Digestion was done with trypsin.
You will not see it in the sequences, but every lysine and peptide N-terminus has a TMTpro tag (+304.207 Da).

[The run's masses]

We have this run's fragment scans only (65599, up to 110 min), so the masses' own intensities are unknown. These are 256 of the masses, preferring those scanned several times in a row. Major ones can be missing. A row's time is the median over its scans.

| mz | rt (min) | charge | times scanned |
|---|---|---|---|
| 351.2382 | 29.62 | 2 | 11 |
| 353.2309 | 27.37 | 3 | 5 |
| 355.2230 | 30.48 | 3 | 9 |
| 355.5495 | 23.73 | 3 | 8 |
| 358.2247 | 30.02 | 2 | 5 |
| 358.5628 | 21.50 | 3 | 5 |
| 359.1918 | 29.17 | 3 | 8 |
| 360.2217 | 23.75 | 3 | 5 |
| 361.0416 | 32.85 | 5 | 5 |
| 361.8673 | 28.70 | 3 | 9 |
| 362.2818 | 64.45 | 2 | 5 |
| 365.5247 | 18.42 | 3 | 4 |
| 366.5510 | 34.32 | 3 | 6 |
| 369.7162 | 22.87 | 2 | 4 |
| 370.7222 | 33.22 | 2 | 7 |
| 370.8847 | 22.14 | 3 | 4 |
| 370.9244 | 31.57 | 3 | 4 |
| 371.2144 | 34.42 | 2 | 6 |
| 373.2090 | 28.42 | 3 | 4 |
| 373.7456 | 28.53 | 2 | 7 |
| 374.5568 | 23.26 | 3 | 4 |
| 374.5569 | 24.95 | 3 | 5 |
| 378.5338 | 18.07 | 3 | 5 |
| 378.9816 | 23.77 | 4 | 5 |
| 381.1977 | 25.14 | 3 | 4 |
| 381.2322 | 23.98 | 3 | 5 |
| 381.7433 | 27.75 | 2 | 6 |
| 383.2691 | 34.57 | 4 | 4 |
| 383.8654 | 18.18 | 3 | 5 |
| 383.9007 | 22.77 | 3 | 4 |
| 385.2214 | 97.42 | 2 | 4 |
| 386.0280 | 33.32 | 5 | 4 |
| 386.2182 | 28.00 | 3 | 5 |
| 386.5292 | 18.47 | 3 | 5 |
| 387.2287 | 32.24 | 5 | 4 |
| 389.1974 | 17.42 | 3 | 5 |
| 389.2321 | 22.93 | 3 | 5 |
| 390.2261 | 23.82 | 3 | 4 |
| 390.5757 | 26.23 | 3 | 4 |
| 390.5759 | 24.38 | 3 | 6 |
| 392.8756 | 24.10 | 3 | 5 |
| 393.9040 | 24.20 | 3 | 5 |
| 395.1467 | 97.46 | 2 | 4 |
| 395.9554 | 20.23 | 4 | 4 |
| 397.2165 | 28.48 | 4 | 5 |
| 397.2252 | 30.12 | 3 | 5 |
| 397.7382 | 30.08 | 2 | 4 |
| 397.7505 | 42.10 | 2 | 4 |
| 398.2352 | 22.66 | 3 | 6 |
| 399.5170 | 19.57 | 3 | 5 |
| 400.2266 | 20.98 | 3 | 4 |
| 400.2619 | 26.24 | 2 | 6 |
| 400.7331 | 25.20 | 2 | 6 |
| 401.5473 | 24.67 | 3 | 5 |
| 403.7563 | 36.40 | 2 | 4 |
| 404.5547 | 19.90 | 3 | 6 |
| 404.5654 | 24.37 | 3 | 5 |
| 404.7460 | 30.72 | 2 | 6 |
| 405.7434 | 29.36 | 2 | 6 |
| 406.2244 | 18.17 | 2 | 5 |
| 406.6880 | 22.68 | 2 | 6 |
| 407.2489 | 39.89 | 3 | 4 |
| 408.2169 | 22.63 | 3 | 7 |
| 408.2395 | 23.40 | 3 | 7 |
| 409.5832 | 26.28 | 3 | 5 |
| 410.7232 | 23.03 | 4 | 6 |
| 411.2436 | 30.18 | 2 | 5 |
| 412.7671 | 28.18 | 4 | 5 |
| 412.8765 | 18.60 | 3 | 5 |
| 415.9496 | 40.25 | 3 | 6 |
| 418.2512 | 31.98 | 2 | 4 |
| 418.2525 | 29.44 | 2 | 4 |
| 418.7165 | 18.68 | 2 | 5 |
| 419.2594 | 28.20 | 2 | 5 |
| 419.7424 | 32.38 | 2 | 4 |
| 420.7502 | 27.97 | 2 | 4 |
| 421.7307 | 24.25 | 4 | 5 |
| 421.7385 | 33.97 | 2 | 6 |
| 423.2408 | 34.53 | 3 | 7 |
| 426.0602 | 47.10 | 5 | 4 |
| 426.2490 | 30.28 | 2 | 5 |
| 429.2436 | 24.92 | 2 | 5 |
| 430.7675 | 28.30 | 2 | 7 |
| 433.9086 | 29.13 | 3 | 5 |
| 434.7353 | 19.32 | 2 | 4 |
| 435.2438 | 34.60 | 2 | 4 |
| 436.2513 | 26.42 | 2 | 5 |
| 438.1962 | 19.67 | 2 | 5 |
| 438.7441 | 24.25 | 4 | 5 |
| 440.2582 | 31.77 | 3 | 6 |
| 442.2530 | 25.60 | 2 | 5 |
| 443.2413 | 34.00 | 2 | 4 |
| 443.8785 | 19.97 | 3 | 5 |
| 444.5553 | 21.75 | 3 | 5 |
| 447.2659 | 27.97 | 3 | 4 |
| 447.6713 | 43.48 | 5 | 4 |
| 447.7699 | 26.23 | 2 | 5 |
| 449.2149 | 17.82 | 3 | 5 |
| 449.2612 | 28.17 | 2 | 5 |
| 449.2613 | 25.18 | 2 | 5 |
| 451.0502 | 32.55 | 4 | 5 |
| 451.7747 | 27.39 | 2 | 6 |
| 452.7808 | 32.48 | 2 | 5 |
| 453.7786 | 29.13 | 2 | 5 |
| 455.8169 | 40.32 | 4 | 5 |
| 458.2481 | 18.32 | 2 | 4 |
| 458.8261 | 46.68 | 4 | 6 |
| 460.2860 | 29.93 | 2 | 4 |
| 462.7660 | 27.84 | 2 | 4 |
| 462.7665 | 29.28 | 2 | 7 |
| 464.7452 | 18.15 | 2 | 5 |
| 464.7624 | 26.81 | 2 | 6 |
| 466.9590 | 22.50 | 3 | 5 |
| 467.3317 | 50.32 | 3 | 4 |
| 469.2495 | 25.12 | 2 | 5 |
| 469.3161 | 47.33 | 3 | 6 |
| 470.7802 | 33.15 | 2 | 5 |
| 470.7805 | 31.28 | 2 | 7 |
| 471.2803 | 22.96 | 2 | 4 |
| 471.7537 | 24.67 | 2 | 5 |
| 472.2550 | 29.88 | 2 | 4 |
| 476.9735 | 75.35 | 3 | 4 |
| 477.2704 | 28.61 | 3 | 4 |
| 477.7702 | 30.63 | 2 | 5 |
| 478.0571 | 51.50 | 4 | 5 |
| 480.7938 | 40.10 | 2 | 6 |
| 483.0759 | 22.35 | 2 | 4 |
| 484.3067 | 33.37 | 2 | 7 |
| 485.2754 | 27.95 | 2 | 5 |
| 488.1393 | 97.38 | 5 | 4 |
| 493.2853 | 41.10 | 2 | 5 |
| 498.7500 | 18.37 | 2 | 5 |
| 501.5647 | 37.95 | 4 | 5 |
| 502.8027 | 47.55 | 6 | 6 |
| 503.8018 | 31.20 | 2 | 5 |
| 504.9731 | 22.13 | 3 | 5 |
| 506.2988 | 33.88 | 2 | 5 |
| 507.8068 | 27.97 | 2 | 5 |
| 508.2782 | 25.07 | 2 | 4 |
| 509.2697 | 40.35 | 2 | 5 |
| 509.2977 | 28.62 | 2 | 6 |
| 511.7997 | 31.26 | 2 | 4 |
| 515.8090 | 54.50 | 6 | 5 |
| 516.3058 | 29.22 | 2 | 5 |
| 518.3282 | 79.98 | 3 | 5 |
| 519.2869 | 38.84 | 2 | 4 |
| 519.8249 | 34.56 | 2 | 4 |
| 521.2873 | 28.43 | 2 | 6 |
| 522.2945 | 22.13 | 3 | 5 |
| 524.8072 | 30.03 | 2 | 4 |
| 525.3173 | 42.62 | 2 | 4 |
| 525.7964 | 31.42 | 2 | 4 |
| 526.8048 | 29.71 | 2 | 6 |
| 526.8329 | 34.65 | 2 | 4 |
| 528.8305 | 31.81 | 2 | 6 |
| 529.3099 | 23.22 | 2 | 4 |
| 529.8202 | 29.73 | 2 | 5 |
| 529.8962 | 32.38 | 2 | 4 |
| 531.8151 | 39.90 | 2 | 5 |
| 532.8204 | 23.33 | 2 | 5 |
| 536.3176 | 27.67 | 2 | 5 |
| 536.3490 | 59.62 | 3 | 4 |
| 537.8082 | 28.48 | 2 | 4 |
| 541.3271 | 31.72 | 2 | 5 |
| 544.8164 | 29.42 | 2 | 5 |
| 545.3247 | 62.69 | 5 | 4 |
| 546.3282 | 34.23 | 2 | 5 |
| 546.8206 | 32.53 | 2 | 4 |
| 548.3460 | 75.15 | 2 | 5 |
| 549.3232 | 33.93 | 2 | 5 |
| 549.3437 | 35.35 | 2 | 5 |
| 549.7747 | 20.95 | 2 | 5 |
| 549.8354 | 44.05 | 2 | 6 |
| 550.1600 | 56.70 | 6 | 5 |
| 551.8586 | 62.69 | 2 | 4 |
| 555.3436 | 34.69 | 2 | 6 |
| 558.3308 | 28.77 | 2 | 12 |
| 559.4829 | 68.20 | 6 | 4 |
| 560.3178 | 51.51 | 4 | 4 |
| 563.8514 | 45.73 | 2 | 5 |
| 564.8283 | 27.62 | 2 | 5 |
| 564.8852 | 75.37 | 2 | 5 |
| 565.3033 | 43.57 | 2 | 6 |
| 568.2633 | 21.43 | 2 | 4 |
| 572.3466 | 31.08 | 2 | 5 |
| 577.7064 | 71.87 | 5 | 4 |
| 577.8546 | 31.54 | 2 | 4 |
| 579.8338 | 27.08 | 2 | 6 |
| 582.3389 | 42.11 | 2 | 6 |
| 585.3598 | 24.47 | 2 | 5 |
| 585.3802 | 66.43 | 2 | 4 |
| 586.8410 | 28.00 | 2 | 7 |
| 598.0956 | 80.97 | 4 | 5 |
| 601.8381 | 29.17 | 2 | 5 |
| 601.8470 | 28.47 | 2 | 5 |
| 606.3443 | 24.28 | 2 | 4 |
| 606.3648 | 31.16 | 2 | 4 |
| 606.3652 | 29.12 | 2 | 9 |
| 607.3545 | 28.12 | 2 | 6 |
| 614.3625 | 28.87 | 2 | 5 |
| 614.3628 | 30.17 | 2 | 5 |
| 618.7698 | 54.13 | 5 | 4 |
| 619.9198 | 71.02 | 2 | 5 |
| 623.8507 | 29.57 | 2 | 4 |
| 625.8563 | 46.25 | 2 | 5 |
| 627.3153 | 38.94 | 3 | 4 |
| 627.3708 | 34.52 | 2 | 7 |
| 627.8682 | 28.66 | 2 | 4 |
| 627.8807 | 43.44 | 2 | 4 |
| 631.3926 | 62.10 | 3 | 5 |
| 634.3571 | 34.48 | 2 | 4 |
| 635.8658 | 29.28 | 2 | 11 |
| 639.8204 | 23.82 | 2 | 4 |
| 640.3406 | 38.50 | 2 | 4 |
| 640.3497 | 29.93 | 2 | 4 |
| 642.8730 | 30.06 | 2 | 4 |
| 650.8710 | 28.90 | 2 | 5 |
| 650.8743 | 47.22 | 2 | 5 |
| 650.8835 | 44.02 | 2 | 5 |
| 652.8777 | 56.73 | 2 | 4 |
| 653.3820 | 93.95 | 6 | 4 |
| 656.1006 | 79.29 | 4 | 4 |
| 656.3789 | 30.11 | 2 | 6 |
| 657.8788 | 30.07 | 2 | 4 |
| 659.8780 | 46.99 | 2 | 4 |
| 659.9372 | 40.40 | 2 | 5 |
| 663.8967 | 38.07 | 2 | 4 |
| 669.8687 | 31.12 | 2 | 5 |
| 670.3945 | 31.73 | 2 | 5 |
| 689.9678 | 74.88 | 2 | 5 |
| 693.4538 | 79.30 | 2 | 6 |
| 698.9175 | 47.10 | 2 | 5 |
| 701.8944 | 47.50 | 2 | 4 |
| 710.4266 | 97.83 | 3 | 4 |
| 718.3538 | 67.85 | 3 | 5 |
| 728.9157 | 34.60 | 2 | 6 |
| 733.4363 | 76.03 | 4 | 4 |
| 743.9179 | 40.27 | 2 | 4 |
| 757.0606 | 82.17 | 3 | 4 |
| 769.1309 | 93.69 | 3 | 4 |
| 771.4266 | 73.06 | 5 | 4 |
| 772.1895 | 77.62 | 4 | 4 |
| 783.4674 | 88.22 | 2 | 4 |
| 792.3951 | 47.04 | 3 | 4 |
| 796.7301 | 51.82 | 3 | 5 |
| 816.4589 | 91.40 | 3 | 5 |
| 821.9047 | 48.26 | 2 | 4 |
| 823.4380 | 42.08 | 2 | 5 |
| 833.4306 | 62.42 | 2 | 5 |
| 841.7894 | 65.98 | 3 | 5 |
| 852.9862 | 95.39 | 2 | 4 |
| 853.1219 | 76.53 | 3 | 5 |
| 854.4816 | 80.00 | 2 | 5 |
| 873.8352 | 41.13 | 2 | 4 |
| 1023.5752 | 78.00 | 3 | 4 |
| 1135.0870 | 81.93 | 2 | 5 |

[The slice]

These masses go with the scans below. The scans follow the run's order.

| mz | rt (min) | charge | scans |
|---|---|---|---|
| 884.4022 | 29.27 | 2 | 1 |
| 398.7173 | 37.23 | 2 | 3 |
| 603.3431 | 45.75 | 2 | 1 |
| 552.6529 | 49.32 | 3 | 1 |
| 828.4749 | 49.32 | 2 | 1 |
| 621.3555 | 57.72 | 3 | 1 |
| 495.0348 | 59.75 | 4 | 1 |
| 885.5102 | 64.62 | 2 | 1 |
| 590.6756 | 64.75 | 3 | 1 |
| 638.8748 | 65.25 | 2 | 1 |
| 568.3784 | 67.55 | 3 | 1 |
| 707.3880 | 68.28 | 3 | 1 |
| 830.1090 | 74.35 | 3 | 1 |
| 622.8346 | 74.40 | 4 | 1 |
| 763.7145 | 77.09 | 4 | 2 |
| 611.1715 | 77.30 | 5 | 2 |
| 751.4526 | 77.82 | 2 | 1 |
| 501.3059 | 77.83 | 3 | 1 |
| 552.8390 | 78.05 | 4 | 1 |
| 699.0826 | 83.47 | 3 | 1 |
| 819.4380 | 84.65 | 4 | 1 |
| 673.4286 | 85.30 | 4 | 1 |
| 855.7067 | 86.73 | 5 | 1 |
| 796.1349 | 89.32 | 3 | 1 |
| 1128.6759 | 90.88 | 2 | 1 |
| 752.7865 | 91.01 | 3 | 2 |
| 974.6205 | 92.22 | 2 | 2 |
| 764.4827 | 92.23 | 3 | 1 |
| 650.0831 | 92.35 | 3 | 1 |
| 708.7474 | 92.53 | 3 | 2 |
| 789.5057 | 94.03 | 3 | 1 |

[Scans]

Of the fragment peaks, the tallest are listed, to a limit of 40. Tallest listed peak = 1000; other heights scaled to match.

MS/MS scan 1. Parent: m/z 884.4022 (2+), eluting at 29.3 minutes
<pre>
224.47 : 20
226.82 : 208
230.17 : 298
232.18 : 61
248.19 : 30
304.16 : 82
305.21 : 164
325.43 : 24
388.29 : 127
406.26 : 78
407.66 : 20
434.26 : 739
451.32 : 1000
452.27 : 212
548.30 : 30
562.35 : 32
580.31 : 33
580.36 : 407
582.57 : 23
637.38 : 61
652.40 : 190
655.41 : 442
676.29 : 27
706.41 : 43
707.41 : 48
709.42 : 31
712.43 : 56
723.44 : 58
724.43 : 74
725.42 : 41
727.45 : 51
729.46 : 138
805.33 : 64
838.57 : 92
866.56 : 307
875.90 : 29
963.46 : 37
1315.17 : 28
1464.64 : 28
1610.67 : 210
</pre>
Likeliest peptide: no peptide assigned

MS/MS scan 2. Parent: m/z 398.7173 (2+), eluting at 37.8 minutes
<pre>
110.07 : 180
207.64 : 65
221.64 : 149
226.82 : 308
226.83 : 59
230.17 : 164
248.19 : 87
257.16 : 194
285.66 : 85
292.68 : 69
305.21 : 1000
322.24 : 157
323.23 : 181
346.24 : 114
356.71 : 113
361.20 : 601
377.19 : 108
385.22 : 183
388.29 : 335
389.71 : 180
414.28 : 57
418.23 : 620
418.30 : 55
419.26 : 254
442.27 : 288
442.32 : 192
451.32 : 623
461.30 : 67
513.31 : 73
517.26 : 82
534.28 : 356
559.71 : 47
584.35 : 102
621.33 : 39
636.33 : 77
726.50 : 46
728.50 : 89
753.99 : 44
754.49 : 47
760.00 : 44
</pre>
Likeliest peptide: none found

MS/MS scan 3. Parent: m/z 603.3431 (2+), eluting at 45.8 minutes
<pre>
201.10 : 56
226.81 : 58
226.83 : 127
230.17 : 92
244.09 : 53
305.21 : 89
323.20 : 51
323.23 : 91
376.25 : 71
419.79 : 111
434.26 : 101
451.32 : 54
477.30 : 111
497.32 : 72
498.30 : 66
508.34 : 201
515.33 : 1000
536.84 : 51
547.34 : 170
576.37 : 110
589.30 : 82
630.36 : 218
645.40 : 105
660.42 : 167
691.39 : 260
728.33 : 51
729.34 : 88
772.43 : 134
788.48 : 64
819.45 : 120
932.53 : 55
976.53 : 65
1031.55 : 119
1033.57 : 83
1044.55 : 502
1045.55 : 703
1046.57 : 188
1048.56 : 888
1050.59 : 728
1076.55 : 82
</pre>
Likeliest peptide: ELLQQDR (high, 90%)
Peak annotations:
| m/z | ion |
|---|---|
| 772.43 | y6+ |
| 434.26 | b1+ |
| 547.34 | b2+ |
| 660.42 | b3+ |
| 788.48 | b4+ |
| 305.21 | tag ion |

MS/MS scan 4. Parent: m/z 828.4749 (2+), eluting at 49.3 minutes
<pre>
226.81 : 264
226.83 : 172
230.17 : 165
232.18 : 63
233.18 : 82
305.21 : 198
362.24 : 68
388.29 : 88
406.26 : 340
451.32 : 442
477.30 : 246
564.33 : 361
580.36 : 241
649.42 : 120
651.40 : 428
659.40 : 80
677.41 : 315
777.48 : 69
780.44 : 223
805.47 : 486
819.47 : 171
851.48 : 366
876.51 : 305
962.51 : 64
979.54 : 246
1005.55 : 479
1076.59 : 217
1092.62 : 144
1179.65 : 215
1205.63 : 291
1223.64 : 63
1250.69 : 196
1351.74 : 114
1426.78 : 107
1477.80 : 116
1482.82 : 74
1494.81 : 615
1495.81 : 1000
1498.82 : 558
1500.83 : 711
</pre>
Likeliest peptide: TASLQAEAEK (very high, 99%)
Peak annotations:
| m/z | ion |
|---|---|
| 451.32 | y1+ |
| 580.36 | y2+ |
| 651.40 | y3+ |
| 780.44 | y4+ |
| 851.48 | y5+ |
| 979.54 | y6+ |
| 1092.62 | y7+ |
| 1179.65 | y8+ |
| 1250.69 | y9+ |
| 406.26 | b1+ |
| 477.30 | b2+ |
| 564.33 | b3+ |
| 677.41 | b4+ |
| 805.47 | b5+ |
| 876.51 | b6+ |
| 1005.55 | b7+ |
| 1076.59 | b8+ |
| 1205.63 | b9+ |
| 962.51 | y6-NH3+ |
| 659.40 | b4-H2O+ |
| 649.42 | a4+ |
| 777.48 | a5+ |
| 819.47 | prec-H2O++ |
| 305.21 | tag ion |

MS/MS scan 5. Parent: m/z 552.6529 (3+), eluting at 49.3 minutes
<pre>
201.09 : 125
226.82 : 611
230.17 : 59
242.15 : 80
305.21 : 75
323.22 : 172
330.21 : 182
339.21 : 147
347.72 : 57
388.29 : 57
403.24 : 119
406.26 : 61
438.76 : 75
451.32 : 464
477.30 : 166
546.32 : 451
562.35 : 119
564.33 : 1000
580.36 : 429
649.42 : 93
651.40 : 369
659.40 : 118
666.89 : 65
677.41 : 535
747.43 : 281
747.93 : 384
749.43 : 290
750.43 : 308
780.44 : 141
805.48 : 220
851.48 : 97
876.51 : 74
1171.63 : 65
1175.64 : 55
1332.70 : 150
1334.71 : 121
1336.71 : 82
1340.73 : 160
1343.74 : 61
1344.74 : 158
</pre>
The same neutral mass as scan 4, in a different charge state and at about the same time. Recurring here: scan 4's b4+, b5+, b6+, y1+, y2+, y3+, y4+ and y5+.
Likeliest peptide: TASLQAEAEK (very high, 99%)
Peak annotations:
| m/z | ion |
|---|---|
| 451.32 | y1+ |
| 580.36 | y2+ |
| 651.40 | y3+ |
| 780.44 | y4+ |
| 851.48 | y5+ |
| 406.26 | b1+ |
| 477.30 | b2+ |
| 564.33 | b3+ |
| 677.41 | b4+ |
| 805.48 | b5+ |
| 876.51 | b6+ |
| 562.35 | y2-H2O+ |
| 546.32 | b3-H2O+ |
| 659.40 | b4-H2O+ |
| 649.42 | a4+ |
| 201.09 | int(AE) |
| 242.15 | int(LQ) |
| 305.21 | tag ion |

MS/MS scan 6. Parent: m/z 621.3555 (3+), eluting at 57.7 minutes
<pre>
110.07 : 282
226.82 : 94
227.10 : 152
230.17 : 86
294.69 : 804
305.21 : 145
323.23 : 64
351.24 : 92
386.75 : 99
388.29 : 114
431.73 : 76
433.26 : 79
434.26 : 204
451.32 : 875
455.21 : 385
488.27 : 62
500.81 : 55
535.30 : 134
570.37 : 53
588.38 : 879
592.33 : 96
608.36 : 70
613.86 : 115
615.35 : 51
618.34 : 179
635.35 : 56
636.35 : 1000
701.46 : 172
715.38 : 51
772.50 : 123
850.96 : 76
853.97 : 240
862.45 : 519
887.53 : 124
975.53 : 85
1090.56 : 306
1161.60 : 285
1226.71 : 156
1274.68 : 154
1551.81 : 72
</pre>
Likeliest peptide: ETTPELDALHK (very high, 99%)
Peak annotations:
| m/z | ion |
|---|---|
| 451.32 | y1+ |
| 588.38 | y2+ |
| 294.69 | y2++ |
| 701.46 | y3+ |
| 351.24 | y3++ |
| 772.50 | y4+ |
| 386.75 | y4++ |
| 887.53 | y5+ |
| 500.81 | y6++ |
| 1226.71 | y8+ |
| 613.86 | y8++ |
| 434.26 | b1+ |
| 535.30 | b2+ |
| 636.35 | b3+ |
| 862.45 | b5+ |
| 975.53 | b6+ |
| 1090.56 | b7+ |
| 1161.60 | b8+ |
| 1274.68 | b9+ |
| 570.37 | y2-H2O+ |
| 618.34 | b3-H2O+ |
| 608.36 | a3+ |
| 615.35 | prec-H2O+++ |
| 227.10 | int(PE) |
| 455.21 | int(PELD) |
| 110.07 | immonium H |
| 305.21 | tag ion |

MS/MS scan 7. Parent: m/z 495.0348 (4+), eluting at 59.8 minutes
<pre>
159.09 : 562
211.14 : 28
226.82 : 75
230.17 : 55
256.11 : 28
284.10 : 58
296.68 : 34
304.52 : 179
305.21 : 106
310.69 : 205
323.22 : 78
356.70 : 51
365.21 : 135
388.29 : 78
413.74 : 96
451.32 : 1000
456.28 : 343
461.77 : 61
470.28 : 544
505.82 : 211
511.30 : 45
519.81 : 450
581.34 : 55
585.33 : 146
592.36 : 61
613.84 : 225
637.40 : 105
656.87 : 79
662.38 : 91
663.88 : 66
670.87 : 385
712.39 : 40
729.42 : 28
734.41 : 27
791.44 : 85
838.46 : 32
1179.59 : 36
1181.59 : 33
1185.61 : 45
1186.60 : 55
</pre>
Likeliest peptide: MRHPLVMGNWK (very high, 99%)
Peak annotations:
| m/z | ion |
|---|---|
| 451.32 | y1+ |
| 637.40 | y2+ |
| 592.36 | b2+ |
| 296.68 | b2++ |
| 729.42 | b3+ |
| 365.21 | b3++ |
| 413.74 | b4++ |
| 470.28 | b5++ |
| 519.81 | b6++ |
| 585.33 | b7++ |
| 613.84 | b8++ |
| 670.87 | b9++ |
| 310.69 | y2-NH3++ |
| 734.41 | y3-NH3+ |
| 791.44 | y4-NH3+ |
| 712.39 | b3-NH3+ |
| 356.70 | b3-NH3++ |
| 461.77 | b5-NH3++ |
| 511.30 | b6-NH3++ |
| 211.14 | int(PL) |
| 159.09 | immonium W |
| 305.21 | tag ion |

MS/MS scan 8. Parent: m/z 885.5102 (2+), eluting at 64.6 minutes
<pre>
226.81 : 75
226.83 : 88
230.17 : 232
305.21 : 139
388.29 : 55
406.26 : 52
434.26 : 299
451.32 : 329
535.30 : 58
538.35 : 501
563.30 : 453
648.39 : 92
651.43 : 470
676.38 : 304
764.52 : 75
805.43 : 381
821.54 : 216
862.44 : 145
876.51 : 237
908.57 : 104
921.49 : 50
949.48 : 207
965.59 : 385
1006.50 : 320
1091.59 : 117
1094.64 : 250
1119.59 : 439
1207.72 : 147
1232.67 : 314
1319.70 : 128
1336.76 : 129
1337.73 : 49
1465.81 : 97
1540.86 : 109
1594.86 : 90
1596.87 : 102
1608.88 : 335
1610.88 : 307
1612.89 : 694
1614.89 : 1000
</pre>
Likeliest peptide: EEIEGSGILSK (very high, 99%)
Peak annotations:
| m/z | ion |
|---|---|
| 451.32 | y1+ |
| 538.35 | y2+ |
| 651.43 | y3+ |
| 764.52 | y4+ |
| 821.54 | y5+ |
| 908.57 | y6+ |
| 965.59 | y7+ |
| 1094.64 | y8+ |
| 1207.72 | y9+ |
| 1336.76 | y10+ |
| 434.26 | b1+ |
| 563.30 | b2+ |
| 676.38 | b3+ |
| 805.43 | b4+ |
| 862.44 | b5+ |
| 949.48 | b6+ |
| 1006.50 | b7+ |
| 1119.59 | b8+ |
| 1232.67 | b9+ |
| 1319.70 | b10+ |
| 406.26 | a1+ |
| 535.30 | a2+ |
| 648.39 | a3+ |
| 921.49 | a6+ |
| 1091.59 | a8+ |
| 876.51 | prec-H2O++ |
| 305.21 | tag ion |

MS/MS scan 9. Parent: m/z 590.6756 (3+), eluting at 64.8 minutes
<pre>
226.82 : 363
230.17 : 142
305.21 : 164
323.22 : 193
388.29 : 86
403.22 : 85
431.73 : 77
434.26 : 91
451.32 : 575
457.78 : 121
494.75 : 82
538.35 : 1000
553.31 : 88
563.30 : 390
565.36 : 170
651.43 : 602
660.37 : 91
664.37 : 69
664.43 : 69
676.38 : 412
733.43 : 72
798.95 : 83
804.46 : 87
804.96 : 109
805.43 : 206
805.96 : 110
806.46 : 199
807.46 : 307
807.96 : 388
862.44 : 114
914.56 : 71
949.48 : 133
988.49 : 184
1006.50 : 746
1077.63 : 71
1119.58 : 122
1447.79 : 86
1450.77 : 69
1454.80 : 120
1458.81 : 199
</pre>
Same neutral mass as scan 8, at another charge and at about the same time. Recurring here: scan 8's b4+, b5+, b6+, b7+, b8+, y1+, y2+ and y3+.
Likeliest peptide: EEIEGSGILSK (very high, 99%)
Peak annotations:
| m/z | ion |
|---|---|
| 451.32 | y1+ |
| 538.35 | y2+ |
| 651.43 | y3+ |
| 434.26 | b1+ |
| 563.30 | b2+ |
| 676.38 | b3+ |
| 805.43 | b4+ |
| 862.44 | b5+ |
| 949.48 | b6+ |
| 1006.50 | b7+ |
| 1119.58 | b8+ |
| 660.37 | y10-NH3++ |
| 988.49 | b7-H2O+ |
| 305.21 | tag ion |

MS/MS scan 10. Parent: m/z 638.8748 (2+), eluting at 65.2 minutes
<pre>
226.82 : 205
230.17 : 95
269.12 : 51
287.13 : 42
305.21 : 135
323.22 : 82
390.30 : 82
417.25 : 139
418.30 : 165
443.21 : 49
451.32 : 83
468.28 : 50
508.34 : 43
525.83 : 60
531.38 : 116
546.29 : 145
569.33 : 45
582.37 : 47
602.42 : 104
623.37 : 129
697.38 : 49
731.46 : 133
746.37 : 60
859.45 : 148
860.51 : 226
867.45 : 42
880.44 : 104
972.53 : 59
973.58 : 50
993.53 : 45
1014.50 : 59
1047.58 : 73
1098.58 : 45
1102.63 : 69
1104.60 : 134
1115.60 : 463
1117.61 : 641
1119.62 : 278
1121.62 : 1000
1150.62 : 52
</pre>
Likeliest peptide: ILAEEIER (very high, 99%)
Peak annotations:
| m/z | ion |
|---|---|
| 417.25 | y3+ |
| 546.29 | y4+ |
| 746.37 | y6+ |
| 859.45 | y7+ |
| 418.30 | b1+ |
| 531.38 | b2+ |
| 602.42 | b3+ |
| 731.46 | b4+ |
| 860.51 | b5+ |
| 973.58 | b6+ |
| 1102.63 | b7+ |
| 287.13 | y2-NH3+ |
| 390.30 | a1+ |
| 443.21 | int(LAEE) |
| 305.21 | tag ion |

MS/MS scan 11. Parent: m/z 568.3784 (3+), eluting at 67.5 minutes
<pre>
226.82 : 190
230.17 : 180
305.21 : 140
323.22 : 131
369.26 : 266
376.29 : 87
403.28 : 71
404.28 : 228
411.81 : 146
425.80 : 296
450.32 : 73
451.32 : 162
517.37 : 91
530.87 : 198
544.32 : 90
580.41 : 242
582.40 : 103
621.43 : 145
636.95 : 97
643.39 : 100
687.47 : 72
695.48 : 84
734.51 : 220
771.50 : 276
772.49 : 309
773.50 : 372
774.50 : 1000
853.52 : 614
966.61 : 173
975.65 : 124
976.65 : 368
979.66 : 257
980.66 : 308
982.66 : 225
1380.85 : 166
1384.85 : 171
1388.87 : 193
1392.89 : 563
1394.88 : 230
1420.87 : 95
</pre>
Likeliest peptide: KIPLVIANAR (very high, 98%)
Peak annotations:
| m/z | ion |
|---|---|
| 544.32 | y5+ |
| 643.39 | y6+ |
| 853.52 | y8+ |
| 966.61 | y9+ |
| 369.26 | b1++ |
| 425.80 | b2++ |
| 530.87 | b4++ |
| 580.41 | b5++ |
| 636.95 | b6++ |
| 305.21 | tag ion |

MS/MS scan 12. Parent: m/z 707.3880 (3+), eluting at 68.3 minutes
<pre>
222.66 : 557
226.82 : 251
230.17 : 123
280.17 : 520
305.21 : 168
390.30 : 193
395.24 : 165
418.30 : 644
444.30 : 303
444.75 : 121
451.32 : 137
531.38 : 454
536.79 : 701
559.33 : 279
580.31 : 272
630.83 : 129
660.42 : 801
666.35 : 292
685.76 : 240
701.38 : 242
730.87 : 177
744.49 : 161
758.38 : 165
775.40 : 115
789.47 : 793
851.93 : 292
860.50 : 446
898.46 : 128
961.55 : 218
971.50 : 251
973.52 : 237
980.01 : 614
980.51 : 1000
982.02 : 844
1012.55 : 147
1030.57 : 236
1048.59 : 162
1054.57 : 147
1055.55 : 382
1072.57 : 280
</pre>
Likeliest peptide: IIEEATSPSLTDDLRR (very high, 99%)
Peak annotations:
| m/z | ion |
|---|---|
| 444.30 | y3+ |
| 222.66 | y3++ |
| 559.33 | y4+ |
| 280.17 | y4++ |
| 775.40 | y6+ |
| 444.75 | y7++ |
| 1072.57 | y9+ |
| 536.79 | y9++ |
| 580.31 | y10++ |
| 630.83 | y11++ |
| 666.35 | y12++ |
| 730.87 | y13++ |
| 851.93 | y15++ |
| 418.30 | b1+ |
| 531.38 | b2+ |
| 660.42 | b3+ |
| 789.47 | b4+ |
| 860.50 | b5+ |
| 961.55 | b6+ |
| 1048.59 | b7+ |
| 973.52 | b15++ |
| 758.38 | y6-NH3+ |
| 1054.57 | y9-H2O+ |
| 1055.55 | y9-NH3+ |
| 1030.57 | b7-H2O+ |
| 390.30 | a1+ |
| 701.38 | prec-H2O+++ |
| 305.21 | tag ion |

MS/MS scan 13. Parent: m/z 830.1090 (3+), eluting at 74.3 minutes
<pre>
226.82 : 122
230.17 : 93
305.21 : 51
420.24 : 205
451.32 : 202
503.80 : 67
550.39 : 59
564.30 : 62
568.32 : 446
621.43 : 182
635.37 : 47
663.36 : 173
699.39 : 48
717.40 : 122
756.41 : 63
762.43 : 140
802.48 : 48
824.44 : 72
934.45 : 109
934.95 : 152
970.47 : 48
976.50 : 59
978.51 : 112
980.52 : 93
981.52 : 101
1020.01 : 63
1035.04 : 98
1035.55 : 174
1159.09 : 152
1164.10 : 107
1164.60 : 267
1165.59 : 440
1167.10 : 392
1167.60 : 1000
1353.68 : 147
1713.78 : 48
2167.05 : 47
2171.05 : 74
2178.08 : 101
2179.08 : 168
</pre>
Likeliest peptide: DSGVVSELFDERNDAVK (very high, 99%)
Peak annotations:
| m/z | ion |
|---|---|
| 451.32 | y1+ |
| 550.39 | y2+ |
| 621.43 | y3+ |
| 503.80 | y6++ |
| 568.32 | y7++ |
| 1035.04 | y16++ |
| 420.24 | b1+ |
| 564.30 | b3+ |
| 663.36 | b4+ |
| 762.43 | b5+ |
| 978.51 | b7+ |
| 1353.68 | b10+ |
| 934.45 | b14++ |
| 635.37 | a4+ |
| 824.44 | prec-NH3+++ |
| 305.21 | tag ion |
| 934.95 | b14++ 13C |
| 1035.55 | y16++ 13C |

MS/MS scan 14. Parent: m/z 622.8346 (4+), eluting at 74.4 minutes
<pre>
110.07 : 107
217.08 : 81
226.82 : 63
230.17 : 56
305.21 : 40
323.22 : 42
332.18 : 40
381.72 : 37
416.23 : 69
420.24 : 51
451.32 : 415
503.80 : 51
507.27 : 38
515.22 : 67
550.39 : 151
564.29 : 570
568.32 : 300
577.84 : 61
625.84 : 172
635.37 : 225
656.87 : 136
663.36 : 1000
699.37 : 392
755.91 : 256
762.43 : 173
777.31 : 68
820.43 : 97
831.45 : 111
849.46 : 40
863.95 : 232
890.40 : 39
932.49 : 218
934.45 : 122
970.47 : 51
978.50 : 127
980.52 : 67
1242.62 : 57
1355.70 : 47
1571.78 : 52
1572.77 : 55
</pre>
Same neutral mass as scan 13, in a different charge state and at about the same time. Recurring here: scan 13's b4+, b5+, b7+, b14++, y1+, y2+, y6++ and y7++.
Likeliest peptide: DSGVVSELFDERNDAVK (very high, 99%)
Peak annotations:
| m/z | ion |
|---|---|
| 451.32 | y1+ |
| 550.39 | y2+ |
| 503.80 | y6++ |
| 568.32 | y7++ |
| 625.84 | y8++ |
| 699.37 | y9++ |
| 755.91 | y10++ |
| 820.43 | y11++ |
| 863.95 | y12++ |
| 420.24 | b1+ |
| 507.27 | b2+ |
| 564.29 | b3+ |
| 663.36 | b4+ |
| 762.43 | b5+ |
| 849.46 | b6+ |
| 978.50 | b7+ |
| 934.45 | b14++ |
| 831.45 | b6-H2O+ |
| 635.37 | a4+ |
| 217.08 | int(SE) |
| 515.22 | int(DERN) |
| 305.21 | tag ion |

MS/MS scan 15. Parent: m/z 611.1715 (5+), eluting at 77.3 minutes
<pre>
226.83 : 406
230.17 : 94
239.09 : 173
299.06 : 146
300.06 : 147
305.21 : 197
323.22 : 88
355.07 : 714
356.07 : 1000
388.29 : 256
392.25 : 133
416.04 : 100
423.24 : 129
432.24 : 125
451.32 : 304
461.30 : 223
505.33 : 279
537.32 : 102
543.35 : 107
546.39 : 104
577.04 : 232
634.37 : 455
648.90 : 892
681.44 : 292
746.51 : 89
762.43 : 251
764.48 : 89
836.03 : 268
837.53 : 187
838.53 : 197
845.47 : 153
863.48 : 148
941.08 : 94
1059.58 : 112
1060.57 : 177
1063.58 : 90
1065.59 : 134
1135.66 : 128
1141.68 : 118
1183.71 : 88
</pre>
Likeliest peptide: SIEQTFSIIKPNAMKK (very high, 99%)
Peak annotations:
| m/z | ion |
|---|---|
| 451.32 | y1+ |
| 543.35 | y4++ |
| 648.90 | y6++ |
| 577.04 | y7+++ |
| 681.44 | y10+++ |
| 392.25 | b1+ |
| 505.33 | b2+ |
| 634.37 | b3+ |
| 762.43 | b4+ |
| 863.48 | b5+ |
| 845.47 | b5-H2O+ |
| 746.51 | int(SIIK) |
| 305.21 | tag ion |

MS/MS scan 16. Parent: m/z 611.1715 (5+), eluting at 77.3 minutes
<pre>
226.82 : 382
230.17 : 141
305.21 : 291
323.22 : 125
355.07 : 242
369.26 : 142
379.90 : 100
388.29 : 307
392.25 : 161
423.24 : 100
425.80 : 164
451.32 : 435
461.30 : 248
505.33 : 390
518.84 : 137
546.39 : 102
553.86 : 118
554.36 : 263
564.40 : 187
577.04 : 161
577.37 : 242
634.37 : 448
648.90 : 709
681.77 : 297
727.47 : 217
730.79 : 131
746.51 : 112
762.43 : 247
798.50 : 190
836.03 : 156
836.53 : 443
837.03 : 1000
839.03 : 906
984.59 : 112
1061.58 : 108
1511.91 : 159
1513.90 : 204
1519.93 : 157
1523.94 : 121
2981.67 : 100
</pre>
Same precursor as scan 15 and at about the same time. The peaks in common include that scan's b1+, b2+, b3+, b4+, y1+, y6++ and y7+++.
Likeliest peptide: SIEQTFSIIKPNAMKK (high, 90%)
Peak annotations:
| m/z | ion |
|---|---|
| 451.32 | y1+ |
| 648.90 | y6++ |
| 577.04 | y7+++ |
| 392.25 | b1+ |
| 505.33 | b2+ |
| 634.37 | b3+ |
| 762.43 | b4+ |
| 746.51 | int(SIIK) |
| 305.21 | tag ion |
| 577.37 | y7+++ 13C |

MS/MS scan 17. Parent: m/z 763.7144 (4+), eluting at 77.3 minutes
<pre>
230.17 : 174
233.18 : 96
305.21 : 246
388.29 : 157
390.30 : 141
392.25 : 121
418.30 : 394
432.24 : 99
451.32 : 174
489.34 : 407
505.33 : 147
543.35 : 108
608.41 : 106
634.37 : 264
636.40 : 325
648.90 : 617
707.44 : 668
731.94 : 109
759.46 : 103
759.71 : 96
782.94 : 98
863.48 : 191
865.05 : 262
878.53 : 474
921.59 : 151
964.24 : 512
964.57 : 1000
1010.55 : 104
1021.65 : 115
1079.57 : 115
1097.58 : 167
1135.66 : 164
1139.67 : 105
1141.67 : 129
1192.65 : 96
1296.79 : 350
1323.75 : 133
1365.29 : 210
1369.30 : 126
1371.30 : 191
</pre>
The same neutral mass as scan 15, at another charge and at about the same time. The peaks in common include scan 15's b1+, b2+, b3+, b5+, y1+, y4++ and y6++.
Likeliest peptide: SIEQTFSIIKPNAMKK (very high, 99%)
Peak annotations:
| m/z | ion |
|---|---|
| 451.32 | y1+ |
| 543.35 | y4++ |
| 1296.79 | y6+ |
| 648.90 | y6++ |
| 865.05 | y7++ |
| 921.59 | y8++ |
| 1021.65 | y10++ |
| 392.25 | b1+ |
| 505.33 | b2+ |
| 634.37 | b3+ |
| 863.48 | b5+ |
| 1010.55 | b6+ |
| 1097.58 | b7+ |
| 1323.75 | b9+ |
| 878.53 | b10++ |
| 1079.57 | b7-H2O+ |
| 1192.65 | b8-H2O+ |
| 759.46 | prec-NH3++++ |
| 305.21 | tag ion |
| 759.71 | prec-NH3++++ 13C |

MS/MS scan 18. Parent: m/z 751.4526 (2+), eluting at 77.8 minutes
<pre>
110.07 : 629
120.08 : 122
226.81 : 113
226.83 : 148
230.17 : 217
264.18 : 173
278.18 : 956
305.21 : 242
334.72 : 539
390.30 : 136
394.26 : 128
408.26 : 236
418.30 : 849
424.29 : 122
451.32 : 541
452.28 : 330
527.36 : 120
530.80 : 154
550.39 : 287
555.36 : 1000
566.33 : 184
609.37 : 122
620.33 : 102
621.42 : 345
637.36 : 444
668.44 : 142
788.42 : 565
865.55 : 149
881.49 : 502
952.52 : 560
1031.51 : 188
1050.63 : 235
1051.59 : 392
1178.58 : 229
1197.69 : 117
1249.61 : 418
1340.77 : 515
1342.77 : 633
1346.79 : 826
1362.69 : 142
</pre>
Likeliest peptide: FGGALMAVK (very high, 99%)
Peak annotations:
| m/z | ion |
|---|---|
| 451.32 | y1+ |
| 550.39 | y2+ |
| 621.42 | y3+ |
| 865.55 | y5+ |
| 1050.63 | y8+ |
| 452.28 | b1+ |
| 566.33 | b3+ |
| 637.36 | b4+ |
| 881.49 | b6+ |
| 952.52 | b7+ |
| 1051.59 | b8+ |
| 424.29 | a1+ |
| 609.37 | a4+ |
| 120.08 | immonium F |
| 305.21 | tag ion |
Probable co-eluting peptide: IHLFMGGVGNDGHIAFNEPASSLASR/4 at m/z 751.14, with b2+ 555.36, y6+ 620.33, b3+ 668.44, y8+ 788.42, y10+ 1031.51, y11+ 1178.58, y12+ 1249.61, y13+ 1362.69

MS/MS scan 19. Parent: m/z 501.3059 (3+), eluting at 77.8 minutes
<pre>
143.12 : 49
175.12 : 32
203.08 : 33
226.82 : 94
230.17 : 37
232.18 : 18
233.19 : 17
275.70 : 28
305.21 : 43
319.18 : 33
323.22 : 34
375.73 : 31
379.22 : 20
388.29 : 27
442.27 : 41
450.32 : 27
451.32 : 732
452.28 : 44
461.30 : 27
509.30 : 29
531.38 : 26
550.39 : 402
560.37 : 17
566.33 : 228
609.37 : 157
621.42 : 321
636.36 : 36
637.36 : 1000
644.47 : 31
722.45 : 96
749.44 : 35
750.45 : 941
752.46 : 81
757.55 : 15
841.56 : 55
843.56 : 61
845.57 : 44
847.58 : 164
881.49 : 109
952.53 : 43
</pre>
Same neutral mass as scan 18, at another charge and at about the same time. Recurring here: that scan's b1+, b3+, b4+, b6+, b7+, y1+, y2+ and y3+.
Likeliest peptide: FGGALMAVK (very high, 99%)
Peak annotations:
| m/z | ion |
|---|---|
| 451.32 | y1+ |
| 550.39 | y2+ |
| 275.70 | y2++ |
| 621.42 | y3+ |
| 752.46 | y4+ |
| 452.28 | b1+ |
| 509.30 | b2+ |
| 566.33 | b3+ |
| 637.36 | b4+ |
| 750.45 | b5+ |
| 881.49 | b6+ |
| 952.53 | b7+ |
| 609.37 | a4+ |
| 722.45 | a5+ |
| 203.08 | int(MA) |
| 305.21 | tag ion |

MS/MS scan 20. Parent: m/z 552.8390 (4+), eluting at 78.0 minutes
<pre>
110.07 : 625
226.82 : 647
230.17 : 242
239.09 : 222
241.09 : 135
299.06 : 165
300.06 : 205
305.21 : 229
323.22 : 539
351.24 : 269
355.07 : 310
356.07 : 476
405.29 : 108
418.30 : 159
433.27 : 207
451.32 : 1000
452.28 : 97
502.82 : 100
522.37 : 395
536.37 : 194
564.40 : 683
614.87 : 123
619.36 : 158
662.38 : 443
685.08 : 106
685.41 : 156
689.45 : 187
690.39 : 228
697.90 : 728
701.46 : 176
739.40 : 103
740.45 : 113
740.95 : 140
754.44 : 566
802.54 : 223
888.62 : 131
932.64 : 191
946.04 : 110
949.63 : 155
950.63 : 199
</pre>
Likeliest peptide: LPVDGMKTGHIK (moderate, 75%)
Peak annotations:
| m/z | ion |
|---|---|
| 451.32 | y1+ |
| 564.40 | y2+ |
| 701.46 | y3+ |
| 351.24 | y3++ |
| 740.45 | y8++ |
| 418.30 | b1+ |
| 754.44 | b9++ |
| 110.07 | immonium H |
| 305.21 | tag ion |
| 740.95 | y8++ 13C |

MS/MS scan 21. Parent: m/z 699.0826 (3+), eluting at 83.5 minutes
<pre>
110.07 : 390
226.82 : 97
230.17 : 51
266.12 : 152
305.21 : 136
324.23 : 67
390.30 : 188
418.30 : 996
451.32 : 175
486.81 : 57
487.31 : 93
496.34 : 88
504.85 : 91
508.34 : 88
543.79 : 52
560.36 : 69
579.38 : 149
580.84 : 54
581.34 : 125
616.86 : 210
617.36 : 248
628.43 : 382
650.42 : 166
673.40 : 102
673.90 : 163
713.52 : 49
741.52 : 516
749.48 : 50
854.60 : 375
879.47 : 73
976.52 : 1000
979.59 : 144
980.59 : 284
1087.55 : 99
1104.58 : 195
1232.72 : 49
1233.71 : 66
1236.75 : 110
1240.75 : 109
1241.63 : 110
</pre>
Likeliest peptide: IPLLIHQPSYNLLNR (very high, 99%)
Peak annotations:
| m/z | ion |
|---|---|
| 879.47 | y7+ |
| 976.52 | y8+ |
| 1104.58 | y9+ |
| 1241.63 | y10+ |
| 418.30 | b1+ |
| 628.43 | b3+ |
| 741.52 | b4+ |
| 854.60 | b5+ |
| 496.34 | b6++ |
| 560.36 | b7++ |
| 1087.55 | y9-NH3+ |
| 543.79 | y9-H2O++ |
| 390.30 | a1+ |
| 713.52 | a4+ |
| 266.12 | int(HQ) |
| 324.23 | int(PLL) |
| 110.07 | immonium H |
| 305.21 | tag ion |

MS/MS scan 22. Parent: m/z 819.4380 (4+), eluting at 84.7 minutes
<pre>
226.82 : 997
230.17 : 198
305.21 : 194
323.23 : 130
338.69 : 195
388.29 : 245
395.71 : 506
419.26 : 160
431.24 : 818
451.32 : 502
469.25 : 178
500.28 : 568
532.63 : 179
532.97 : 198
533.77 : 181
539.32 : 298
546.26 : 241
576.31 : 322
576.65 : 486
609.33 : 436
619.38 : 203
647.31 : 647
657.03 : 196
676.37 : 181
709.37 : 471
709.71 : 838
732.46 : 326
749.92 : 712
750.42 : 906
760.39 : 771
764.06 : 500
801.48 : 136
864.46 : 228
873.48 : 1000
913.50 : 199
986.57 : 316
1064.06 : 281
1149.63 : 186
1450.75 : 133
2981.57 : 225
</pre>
Likeliest peptide: YAHNFEKPMVWNYILLTDGAQR (very high, 99%)
Peak annotations:
| m/z | ion |
|---|---|
| 431.24 | y4+ |
| 546.26 | y5+ |
| 647.31 | y6+ |
| 760.39 | y7+ |
| 873.48 | y8+ |
| 1149.63 | y10+ |
| 539.32 | b2+ |
| 676.37 | b3+ |
| 338.69 | b3++ |
| 395.71 | b4++ |
| 469.25 | b5++ |
| 533.77 | b6++ |
| 749.92 | b7++ |
| 500.28 | b7+++ |
| 532.63 | b8+++ |
| 576.31 | b9+++ |
| 913.50 | b10++ |
| 609.33 | b10+++ |
| 709.37 | b12+++ |
| 305.21 | tag ion |
| 532.97 | b8+++ 13C |
| 576.65 | b9+++ 13C |
| 709.71 | b12+++ 13C |
| 750.42 | b7++ 13C |

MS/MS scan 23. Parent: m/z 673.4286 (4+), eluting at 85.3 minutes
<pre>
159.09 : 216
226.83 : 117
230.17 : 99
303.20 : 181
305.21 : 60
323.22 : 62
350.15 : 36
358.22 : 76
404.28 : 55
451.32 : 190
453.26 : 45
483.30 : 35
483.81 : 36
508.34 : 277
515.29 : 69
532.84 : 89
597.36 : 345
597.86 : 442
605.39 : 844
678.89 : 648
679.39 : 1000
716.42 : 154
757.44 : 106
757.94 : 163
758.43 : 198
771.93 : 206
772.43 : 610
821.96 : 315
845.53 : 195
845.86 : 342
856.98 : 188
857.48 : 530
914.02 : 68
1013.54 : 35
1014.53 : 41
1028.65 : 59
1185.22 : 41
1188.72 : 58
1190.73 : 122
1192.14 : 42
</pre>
Likeliest peptide: VIEIAVKGMLPKGPLGR (low, 45%)
Peak annotations:
| m/z | ion |
|---|---|
| 1028.65 | y7+ |
| 404.28 | b1+ |
| 305.21 | tag ion |

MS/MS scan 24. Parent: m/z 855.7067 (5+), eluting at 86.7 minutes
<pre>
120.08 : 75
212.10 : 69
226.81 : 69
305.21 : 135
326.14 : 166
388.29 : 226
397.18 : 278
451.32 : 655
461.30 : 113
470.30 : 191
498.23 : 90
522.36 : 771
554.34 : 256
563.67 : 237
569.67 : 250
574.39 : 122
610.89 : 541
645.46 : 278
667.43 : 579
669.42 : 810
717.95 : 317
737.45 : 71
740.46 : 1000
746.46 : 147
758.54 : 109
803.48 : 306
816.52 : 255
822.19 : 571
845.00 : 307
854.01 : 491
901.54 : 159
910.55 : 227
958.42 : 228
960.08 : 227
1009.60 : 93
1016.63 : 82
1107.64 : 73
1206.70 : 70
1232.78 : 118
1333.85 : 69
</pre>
Likeliest peptide: KMAPALLTGNTIVIKPSEFTPNNAIAFAK (very high, 99%)
Peak annotations:
| m/z | ion |
|---|---|
| 451.32 | y1+ |
| 522.36 | y2+ |
| 669.42 | y3+ |
| 740.46 | y4+ |
| 470.30 | b3++ |
| 554.34 | b5++ |
| 610.89 | b6++ |
| 1333.85 | b7+ |
| 667.43 | b7++ |
| 717.95 | b8++ |
| 746.46 | b9++ |
| 803.48 | b10++ |
| 854.01 | b11++ |
| 910.55 | b12++ |
| 960.08 | b13++ |
| 1016.63 | b14++ |
| 1232.78 | b15++ |
| 822.19 | b15+++ |
| 737.45 | b9-H2O++ |
| 845.00 | b11-H2O++ |
| 901.54 | b12-H2O++ |
| 212.10 | int(PN) |
| 326.14 | int(PNN) |
| 397.18 | int(PNNA) |
| 645.46 | int(VIK) |
| 758.54 | int(IVIK) |
| 120.08 | immonium F |
| 305.21 | tag ion |

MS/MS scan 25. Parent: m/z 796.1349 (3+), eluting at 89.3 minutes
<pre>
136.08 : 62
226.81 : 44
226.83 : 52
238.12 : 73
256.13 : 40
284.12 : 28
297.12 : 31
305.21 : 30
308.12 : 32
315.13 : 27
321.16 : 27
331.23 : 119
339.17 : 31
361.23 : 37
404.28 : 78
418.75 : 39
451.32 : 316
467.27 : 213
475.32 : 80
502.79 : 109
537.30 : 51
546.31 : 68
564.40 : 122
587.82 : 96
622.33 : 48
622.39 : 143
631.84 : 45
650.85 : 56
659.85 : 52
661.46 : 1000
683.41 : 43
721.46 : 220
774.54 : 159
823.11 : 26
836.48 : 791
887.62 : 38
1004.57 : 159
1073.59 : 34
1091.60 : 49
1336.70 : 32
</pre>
Likeliest peptide: VAFVDPASTSGYLLPLK (very high, 99%)
Peak annotations:
| m/z | ion |
|---|---|
| 451.32 | y1+ |
| 564.40 | y2+ |
| 661.46 | y3+ |
| 331.23 | y3++ |
| 774.54 | y4+ |
| 887.62 | y5+ |
| 404.28 | b1+ |
| 475.32 | b2+ |
| 622.39 | b3+ |
| 721.46 | b4+ |
| 836.48 | b5+ |
| 1004.57 | b7+ |
| 1091.60 | b8+ |
| 1336.70 | b11+ |
| 1073.59 | b8-H2O+ |
| 238.12 | int(PAS-H2O) |
| 256.13 | int(PAS) |
| 284.12 | int(DPA) |
| 308.12 | int(SGY) |
| 136.08 | immonium Y |
| 305.21 | tag ion |

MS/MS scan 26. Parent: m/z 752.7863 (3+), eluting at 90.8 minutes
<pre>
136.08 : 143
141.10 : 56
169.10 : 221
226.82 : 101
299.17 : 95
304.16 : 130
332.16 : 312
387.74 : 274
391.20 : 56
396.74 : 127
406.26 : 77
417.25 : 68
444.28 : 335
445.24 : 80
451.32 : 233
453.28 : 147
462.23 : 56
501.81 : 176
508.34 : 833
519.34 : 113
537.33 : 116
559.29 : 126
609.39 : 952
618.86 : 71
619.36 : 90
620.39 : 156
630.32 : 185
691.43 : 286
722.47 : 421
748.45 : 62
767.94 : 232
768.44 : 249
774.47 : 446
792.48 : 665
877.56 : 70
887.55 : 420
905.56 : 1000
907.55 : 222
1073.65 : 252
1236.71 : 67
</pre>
Likeliest peptide: TLTATLPAYLNALTGK (very high, 99%)
Peak annotations:
| m/z | ion |
|---|---|
| 451.32 | y1+ |
| 508.34 | y2+ |
| 609.39 | y3+ |
| 722.47 | y4+ |
| 907.55 | y6+ |
| 406.26 | b1+ |
| 519.34 | b2+ |
| 620.39 | b3+ |
| 691.43 | b4+ |
| 792.48 | b5+ |
| 905.56 | b6+ |
| 1073.65 | b8+ |
| 1236.71 | b9+ |
| 501.81 | y7-H2O++ |
| 618.86 | y9-H2O++ |
| 619.36 | y9-NH3++ |
| 774.47 | b5-H2O+ |
| 887.55 | b6-H2O+ |
| 877.56 | a6+ |
| 141.10 | int(PA-CO) |
| 169.10 | int(PA) |
| 299.17 | int(LNA) |
| 332.16 | int(PAY) |
| 391.20 | int(YLN) |
| 445.24 | int(LPAY) |
| 462.23 | int(AYLN) |
| 559.29 | int(PAYLN) |
| 630.32 | int(PAYLNA) |
| 136.08 | immonium Y |

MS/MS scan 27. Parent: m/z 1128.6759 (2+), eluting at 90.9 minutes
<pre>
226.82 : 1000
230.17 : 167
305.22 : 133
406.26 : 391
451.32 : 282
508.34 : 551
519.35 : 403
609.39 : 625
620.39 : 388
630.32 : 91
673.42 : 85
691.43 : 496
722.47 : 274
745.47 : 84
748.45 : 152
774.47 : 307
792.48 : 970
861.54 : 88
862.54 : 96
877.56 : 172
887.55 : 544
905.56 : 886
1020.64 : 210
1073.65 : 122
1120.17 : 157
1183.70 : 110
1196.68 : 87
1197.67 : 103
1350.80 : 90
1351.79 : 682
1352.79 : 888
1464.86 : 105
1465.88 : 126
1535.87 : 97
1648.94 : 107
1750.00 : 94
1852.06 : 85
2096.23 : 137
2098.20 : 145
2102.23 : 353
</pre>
The same neutral mass as scan 26, at another charge and at about the same time. Recurring here: that scan's b4+, b5+, b6+, b8+, y1+, y2+, y3+ and y4+.
Likeliest peptide: TLTATLPAYLNALTGK (very high, 99%)
Peak annotations:
| m/z | ion |
|---|---|
| 451.32 | y1+ |
| 508.34 | y2+ |
| 609.39 | y3+ |
| 722.47 | y4+ |
| 1020.64 | y7+ |
| 1183.70 | y8+ |
| 1351.79 | y10+ |
| 1464.86 | y11+ |
| 406.26 | b1+ |
| 519.35 | b2+ |
| 620.39 | b3+ |
| 691.43 | b4+ |
| 792.48 | b5+ |
| 905.56 | b6+ |
| 1073.65 | b8+ |
| 673.42 | b4-H2O+ |
| 774.47 | b5-H2O+ |
| 887.55 | b6-H2O+ |
| 877.56 | a6+ |
| 1120.17 | prec-NH3++ |
| 630.32 | int(PAYLNA) |
| 305.22 | tag ion |
| 1352.79 | y10+ 13C |

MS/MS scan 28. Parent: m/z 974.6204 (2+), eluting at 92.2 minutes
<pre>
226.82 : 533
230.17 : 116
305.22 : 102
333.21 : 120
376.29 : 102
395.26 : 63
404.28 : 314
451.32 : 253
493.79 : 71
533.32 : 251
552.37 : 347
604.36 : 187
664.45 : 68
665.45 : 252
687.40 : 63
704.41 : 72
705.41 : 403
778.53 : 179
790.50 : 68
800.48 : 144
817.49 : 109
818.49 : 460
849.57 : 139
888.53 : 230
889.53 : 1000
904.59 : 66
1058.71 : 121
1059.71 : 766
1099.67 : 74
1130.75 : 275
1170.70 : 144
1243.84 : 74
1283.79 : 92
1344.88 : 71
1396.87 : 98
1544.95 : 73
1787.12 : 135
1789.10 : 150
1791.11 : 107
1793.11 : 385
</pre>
Likeliest peptide: VEATLAPLALLTK (very high, 99%)
Peak annotations:
| m/z | ion |
|---|---|
| 451.32 | y1+ |
| 552.37 | y2+ |
| 665.45 | y3+ |
| 778.53 | y4+ |
| 849.57 | y5+ |
| 1059.71 | y7+ |
| 1130.75 | y8+ |
| 1243.84 | y9+ |
| 1344.88 | y10+ |
| 1544.95 | y12+ |
| 404.28 | b1+ |
| 533.32 | b2+ |
| 604.36 | b3+ |
| 705.41 | b4+ |
| 818.49 | b5+ |
| 889.53 | b6+ |
| 1099.67 | b8+ |
| 1170.70 | b9+ |
| 1283.79 | b10+ |
| 1396.87 | b11+ |
| 687.40 | b4-H2O+ |
| 800.48 | b5-H2O+ |
| 376.29 | a1+ |
| 790.50 | a5+ |
| 395.26 | int(LAPL) |
| 305.22 | tag ion |

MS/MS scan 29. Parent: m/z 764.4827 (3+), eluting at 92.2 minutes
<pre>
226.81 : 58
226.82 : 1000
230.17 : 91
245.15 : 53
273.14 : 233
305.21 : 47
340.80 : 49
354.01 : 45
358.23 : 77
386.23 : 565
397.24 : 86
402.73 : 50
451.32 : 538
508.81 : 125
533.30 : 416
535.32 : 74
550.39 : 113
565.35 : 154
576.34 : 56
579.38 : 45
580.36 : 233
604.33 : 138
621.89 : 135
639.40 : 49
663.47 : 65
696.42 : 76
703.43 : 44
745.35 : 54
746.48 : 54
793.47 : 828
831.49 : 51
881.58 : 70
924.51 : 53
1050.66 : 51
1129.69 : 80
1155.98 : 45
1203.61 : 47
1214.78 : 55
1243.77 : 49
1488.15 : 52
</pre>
Likeliest peptide: REVDVILLPAAFLVK (very high, 99%)
Peak annotations:
| m/z | ion |
|---|---|
| 451.32 | y1+ |
| 550.39 | y2+ |
| 663.47 | y3+ |
| 881.58 | y5+ |
| 402.73 | b4++ |
| 508.81 | b6++ |
| 1129.69 | b7+ |
| 565.35 | b7++ |
| 621.89 | b8++ |
| 305.21 | tag ion |

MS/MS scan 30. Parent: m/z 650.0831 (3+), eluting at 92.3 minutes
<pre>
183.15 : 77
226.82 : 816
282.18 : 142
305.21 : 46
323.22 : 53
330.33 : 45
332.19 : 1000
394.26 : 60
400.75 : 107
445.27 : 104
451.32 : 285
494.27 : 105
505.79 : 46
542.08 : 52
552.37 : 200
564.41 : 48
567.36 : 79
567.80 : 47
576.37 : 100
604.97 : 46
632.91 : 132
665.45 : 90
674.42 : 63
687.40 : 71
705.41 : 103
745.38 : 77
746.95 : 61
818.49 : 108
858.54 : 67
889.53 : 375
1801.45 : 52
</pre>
The same neutral mass as scan 28, in a different charge state and at about the same time. Recurring here: scan 28's b4+, b5+, b6+, y1+, y2+ and y3+.
Likeliest peptide: VEATLAPLALLTK (very high, 99%)
Peak annotations:
| m/z | ion |
|---|---|
| 451.32 | y1+ |
| 552.37 | y2+ |
| 665.45 | y3+ |
| 705.41 | b4+ |
| 818.49 | b5+ |
| 889.53 | b6+ |
| 687.40 | b4-H2O+ |
| 576.37 | a3+ |
| 282.18 | int(LAP) |
| 305.21 | tag ion |

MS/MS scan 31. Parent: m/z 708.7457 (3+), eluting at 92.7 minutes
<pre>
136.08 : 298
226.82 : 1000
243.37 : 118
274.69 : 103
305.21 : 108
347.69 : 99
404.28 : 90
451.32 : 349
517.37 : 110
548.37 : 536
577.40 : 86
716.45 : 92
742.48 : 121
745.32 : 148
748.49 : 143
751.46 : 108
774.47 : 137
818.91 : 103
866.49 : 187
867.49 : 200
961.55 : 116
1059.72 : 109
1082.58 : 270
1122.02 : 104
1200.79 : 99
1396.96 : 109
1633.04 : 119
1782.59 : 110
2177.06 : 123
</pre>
Likeliest peptide: VLFSDFSYLVTPK (very high, 99%)
Peak annotations:
| m/z | ion |
|---|---|
| 451.32 | y1+ |
| 548.37 | y2+ |
| 274.69 | y2++ |
| 748.49 | y4+ |
| 404.28 | b1+ |
| 517.37 | b2+ |
| 751.46 | b4+ |
| 866.49 | b5+ |
| 1082.58 | b7-H2O+ |
| 136.08 | immonium Y |
| 305.21 | tag ion |
| 867.49 | b5+ 13C |

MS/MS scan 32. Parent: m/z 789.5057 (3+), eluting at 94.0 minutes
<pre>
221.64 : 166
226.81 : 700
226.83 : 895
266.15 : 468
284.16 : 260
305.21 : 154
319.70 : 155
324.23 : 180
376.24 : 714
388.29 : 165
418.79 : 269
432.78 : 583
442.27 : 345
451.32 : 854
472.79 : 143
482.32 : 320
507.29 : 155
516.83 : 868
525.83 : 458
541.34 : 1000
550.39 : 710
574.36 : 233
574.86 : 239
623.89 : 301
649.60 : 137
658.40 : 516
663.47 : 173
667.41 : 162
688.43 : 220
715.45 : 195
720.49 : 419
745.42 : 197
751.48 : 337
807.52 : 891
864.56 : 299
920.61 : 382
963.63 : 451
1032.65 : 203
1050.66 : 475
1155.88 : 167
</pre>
Likeliest peptide: HVPLIVSPVSILSGLVK (very high, 99%)
Peak annotations:
| m/z | ion |
|---|---|
| 451.32 | y1+ |
| 550.39 | y2+ |
| 663.47 | y3+ |
| 720.49 | y4+ |
| 807.52 | y5+ |
| 920.61 | y6+ |
| 442.27 | b1+ |
| 221.64 | b1++ |
| 541.34 | b2+ |
| 319.70 | b3++ |
| 751.48 | b4+ |
| 376.24 | b4++ |
| 864.56 | b5+ |
| 432.78 | b5++ |
| 963.63 | b6+ |
| 482.32 | b6++ |
| 1050.66 | b7+ |
| 525.83 | b7++ |
| 574.36 | b8++ |
| 623.89 | b9++ |
| 667.41 | b10++ |
| 1032.65 | b7-H2O+ |
| 516.83 | b7-H2O++ |
| 658.40 | b10-H2O++ |
| 266.15 | int(VSP-H2O) |
| 284.16 | int(VSP) |
| 324.23 | int(PLI) |
| 305.21 | tag ion |
| 574.86 | b8++ 13C |

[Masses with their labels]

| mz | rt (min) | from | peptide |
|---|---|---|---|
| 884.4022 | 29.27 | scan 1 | unassigned |
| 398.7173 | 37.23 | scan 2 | unassigned |
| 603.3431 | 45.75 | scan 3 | ELLQQDR |
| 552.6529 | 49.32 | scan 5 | TASLQAEAEK |
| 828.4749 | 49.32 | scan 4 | TASLQAEAEK |
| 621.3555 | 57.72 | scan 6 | ETTPELDALHK |
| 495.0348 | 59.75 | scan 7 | MRHPLVMGNWK |
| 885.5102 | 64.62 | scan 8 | EEIEGSGILSK |
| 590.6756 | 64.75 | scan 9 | EEIEGSGILSK |
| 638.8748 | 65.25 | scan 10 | ILAEEIER |
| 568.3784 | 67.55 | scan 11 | KIPLVIANAR |
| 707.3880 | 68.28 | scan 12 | IIEEATSPSLTDDLRR |
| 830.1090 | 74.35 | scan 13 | DSGVVSELFDERNDAVK |
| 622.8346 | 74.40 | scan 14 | DSGVVSELFDERNDAVK |
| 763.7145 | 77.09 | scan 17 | SIEQTFSIIKPNAMKK |
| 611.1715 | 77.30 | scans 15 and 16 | SIEQTFSIIKPNAMKK |
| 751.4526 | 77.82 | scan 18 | FGGALMAVK |
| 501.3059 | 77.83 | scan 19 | FGGALMAVK |
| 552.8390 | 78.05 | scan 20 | LPVDGMKTGHIK (uncertain) |
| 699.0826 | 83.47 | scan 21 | IPLLIHQPSYNLLNR |
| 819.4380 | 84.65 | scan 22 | YAHNFEKPMVWNYILLTDGAQR |
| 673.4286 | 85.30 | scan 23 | VIEIAVKGMLPKGPLGR (only a guess) |
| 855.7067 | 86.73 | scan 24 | KMAPALLTGNTIVIKPSEFTPNNAIAFAK |
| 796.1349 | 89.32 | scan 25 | VAFVDPASTSGYLLPLK |
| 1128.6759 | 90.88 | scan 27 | TLTATLPAYLNALTGK |
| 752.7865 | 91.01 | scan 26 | TLTATLPAYLNALTGK |
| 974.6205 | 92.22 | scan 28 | VEATLAPLALLTK |
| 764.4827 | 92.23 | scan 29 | REVDVILLPAAFLVK |
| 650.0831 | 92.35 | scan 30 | VEATLAPLALLTK |
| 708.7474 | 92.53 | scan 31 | VLFSDFSYLVTPK |
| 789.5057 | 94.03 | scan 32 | HVPLIVSPVSILSGLVK |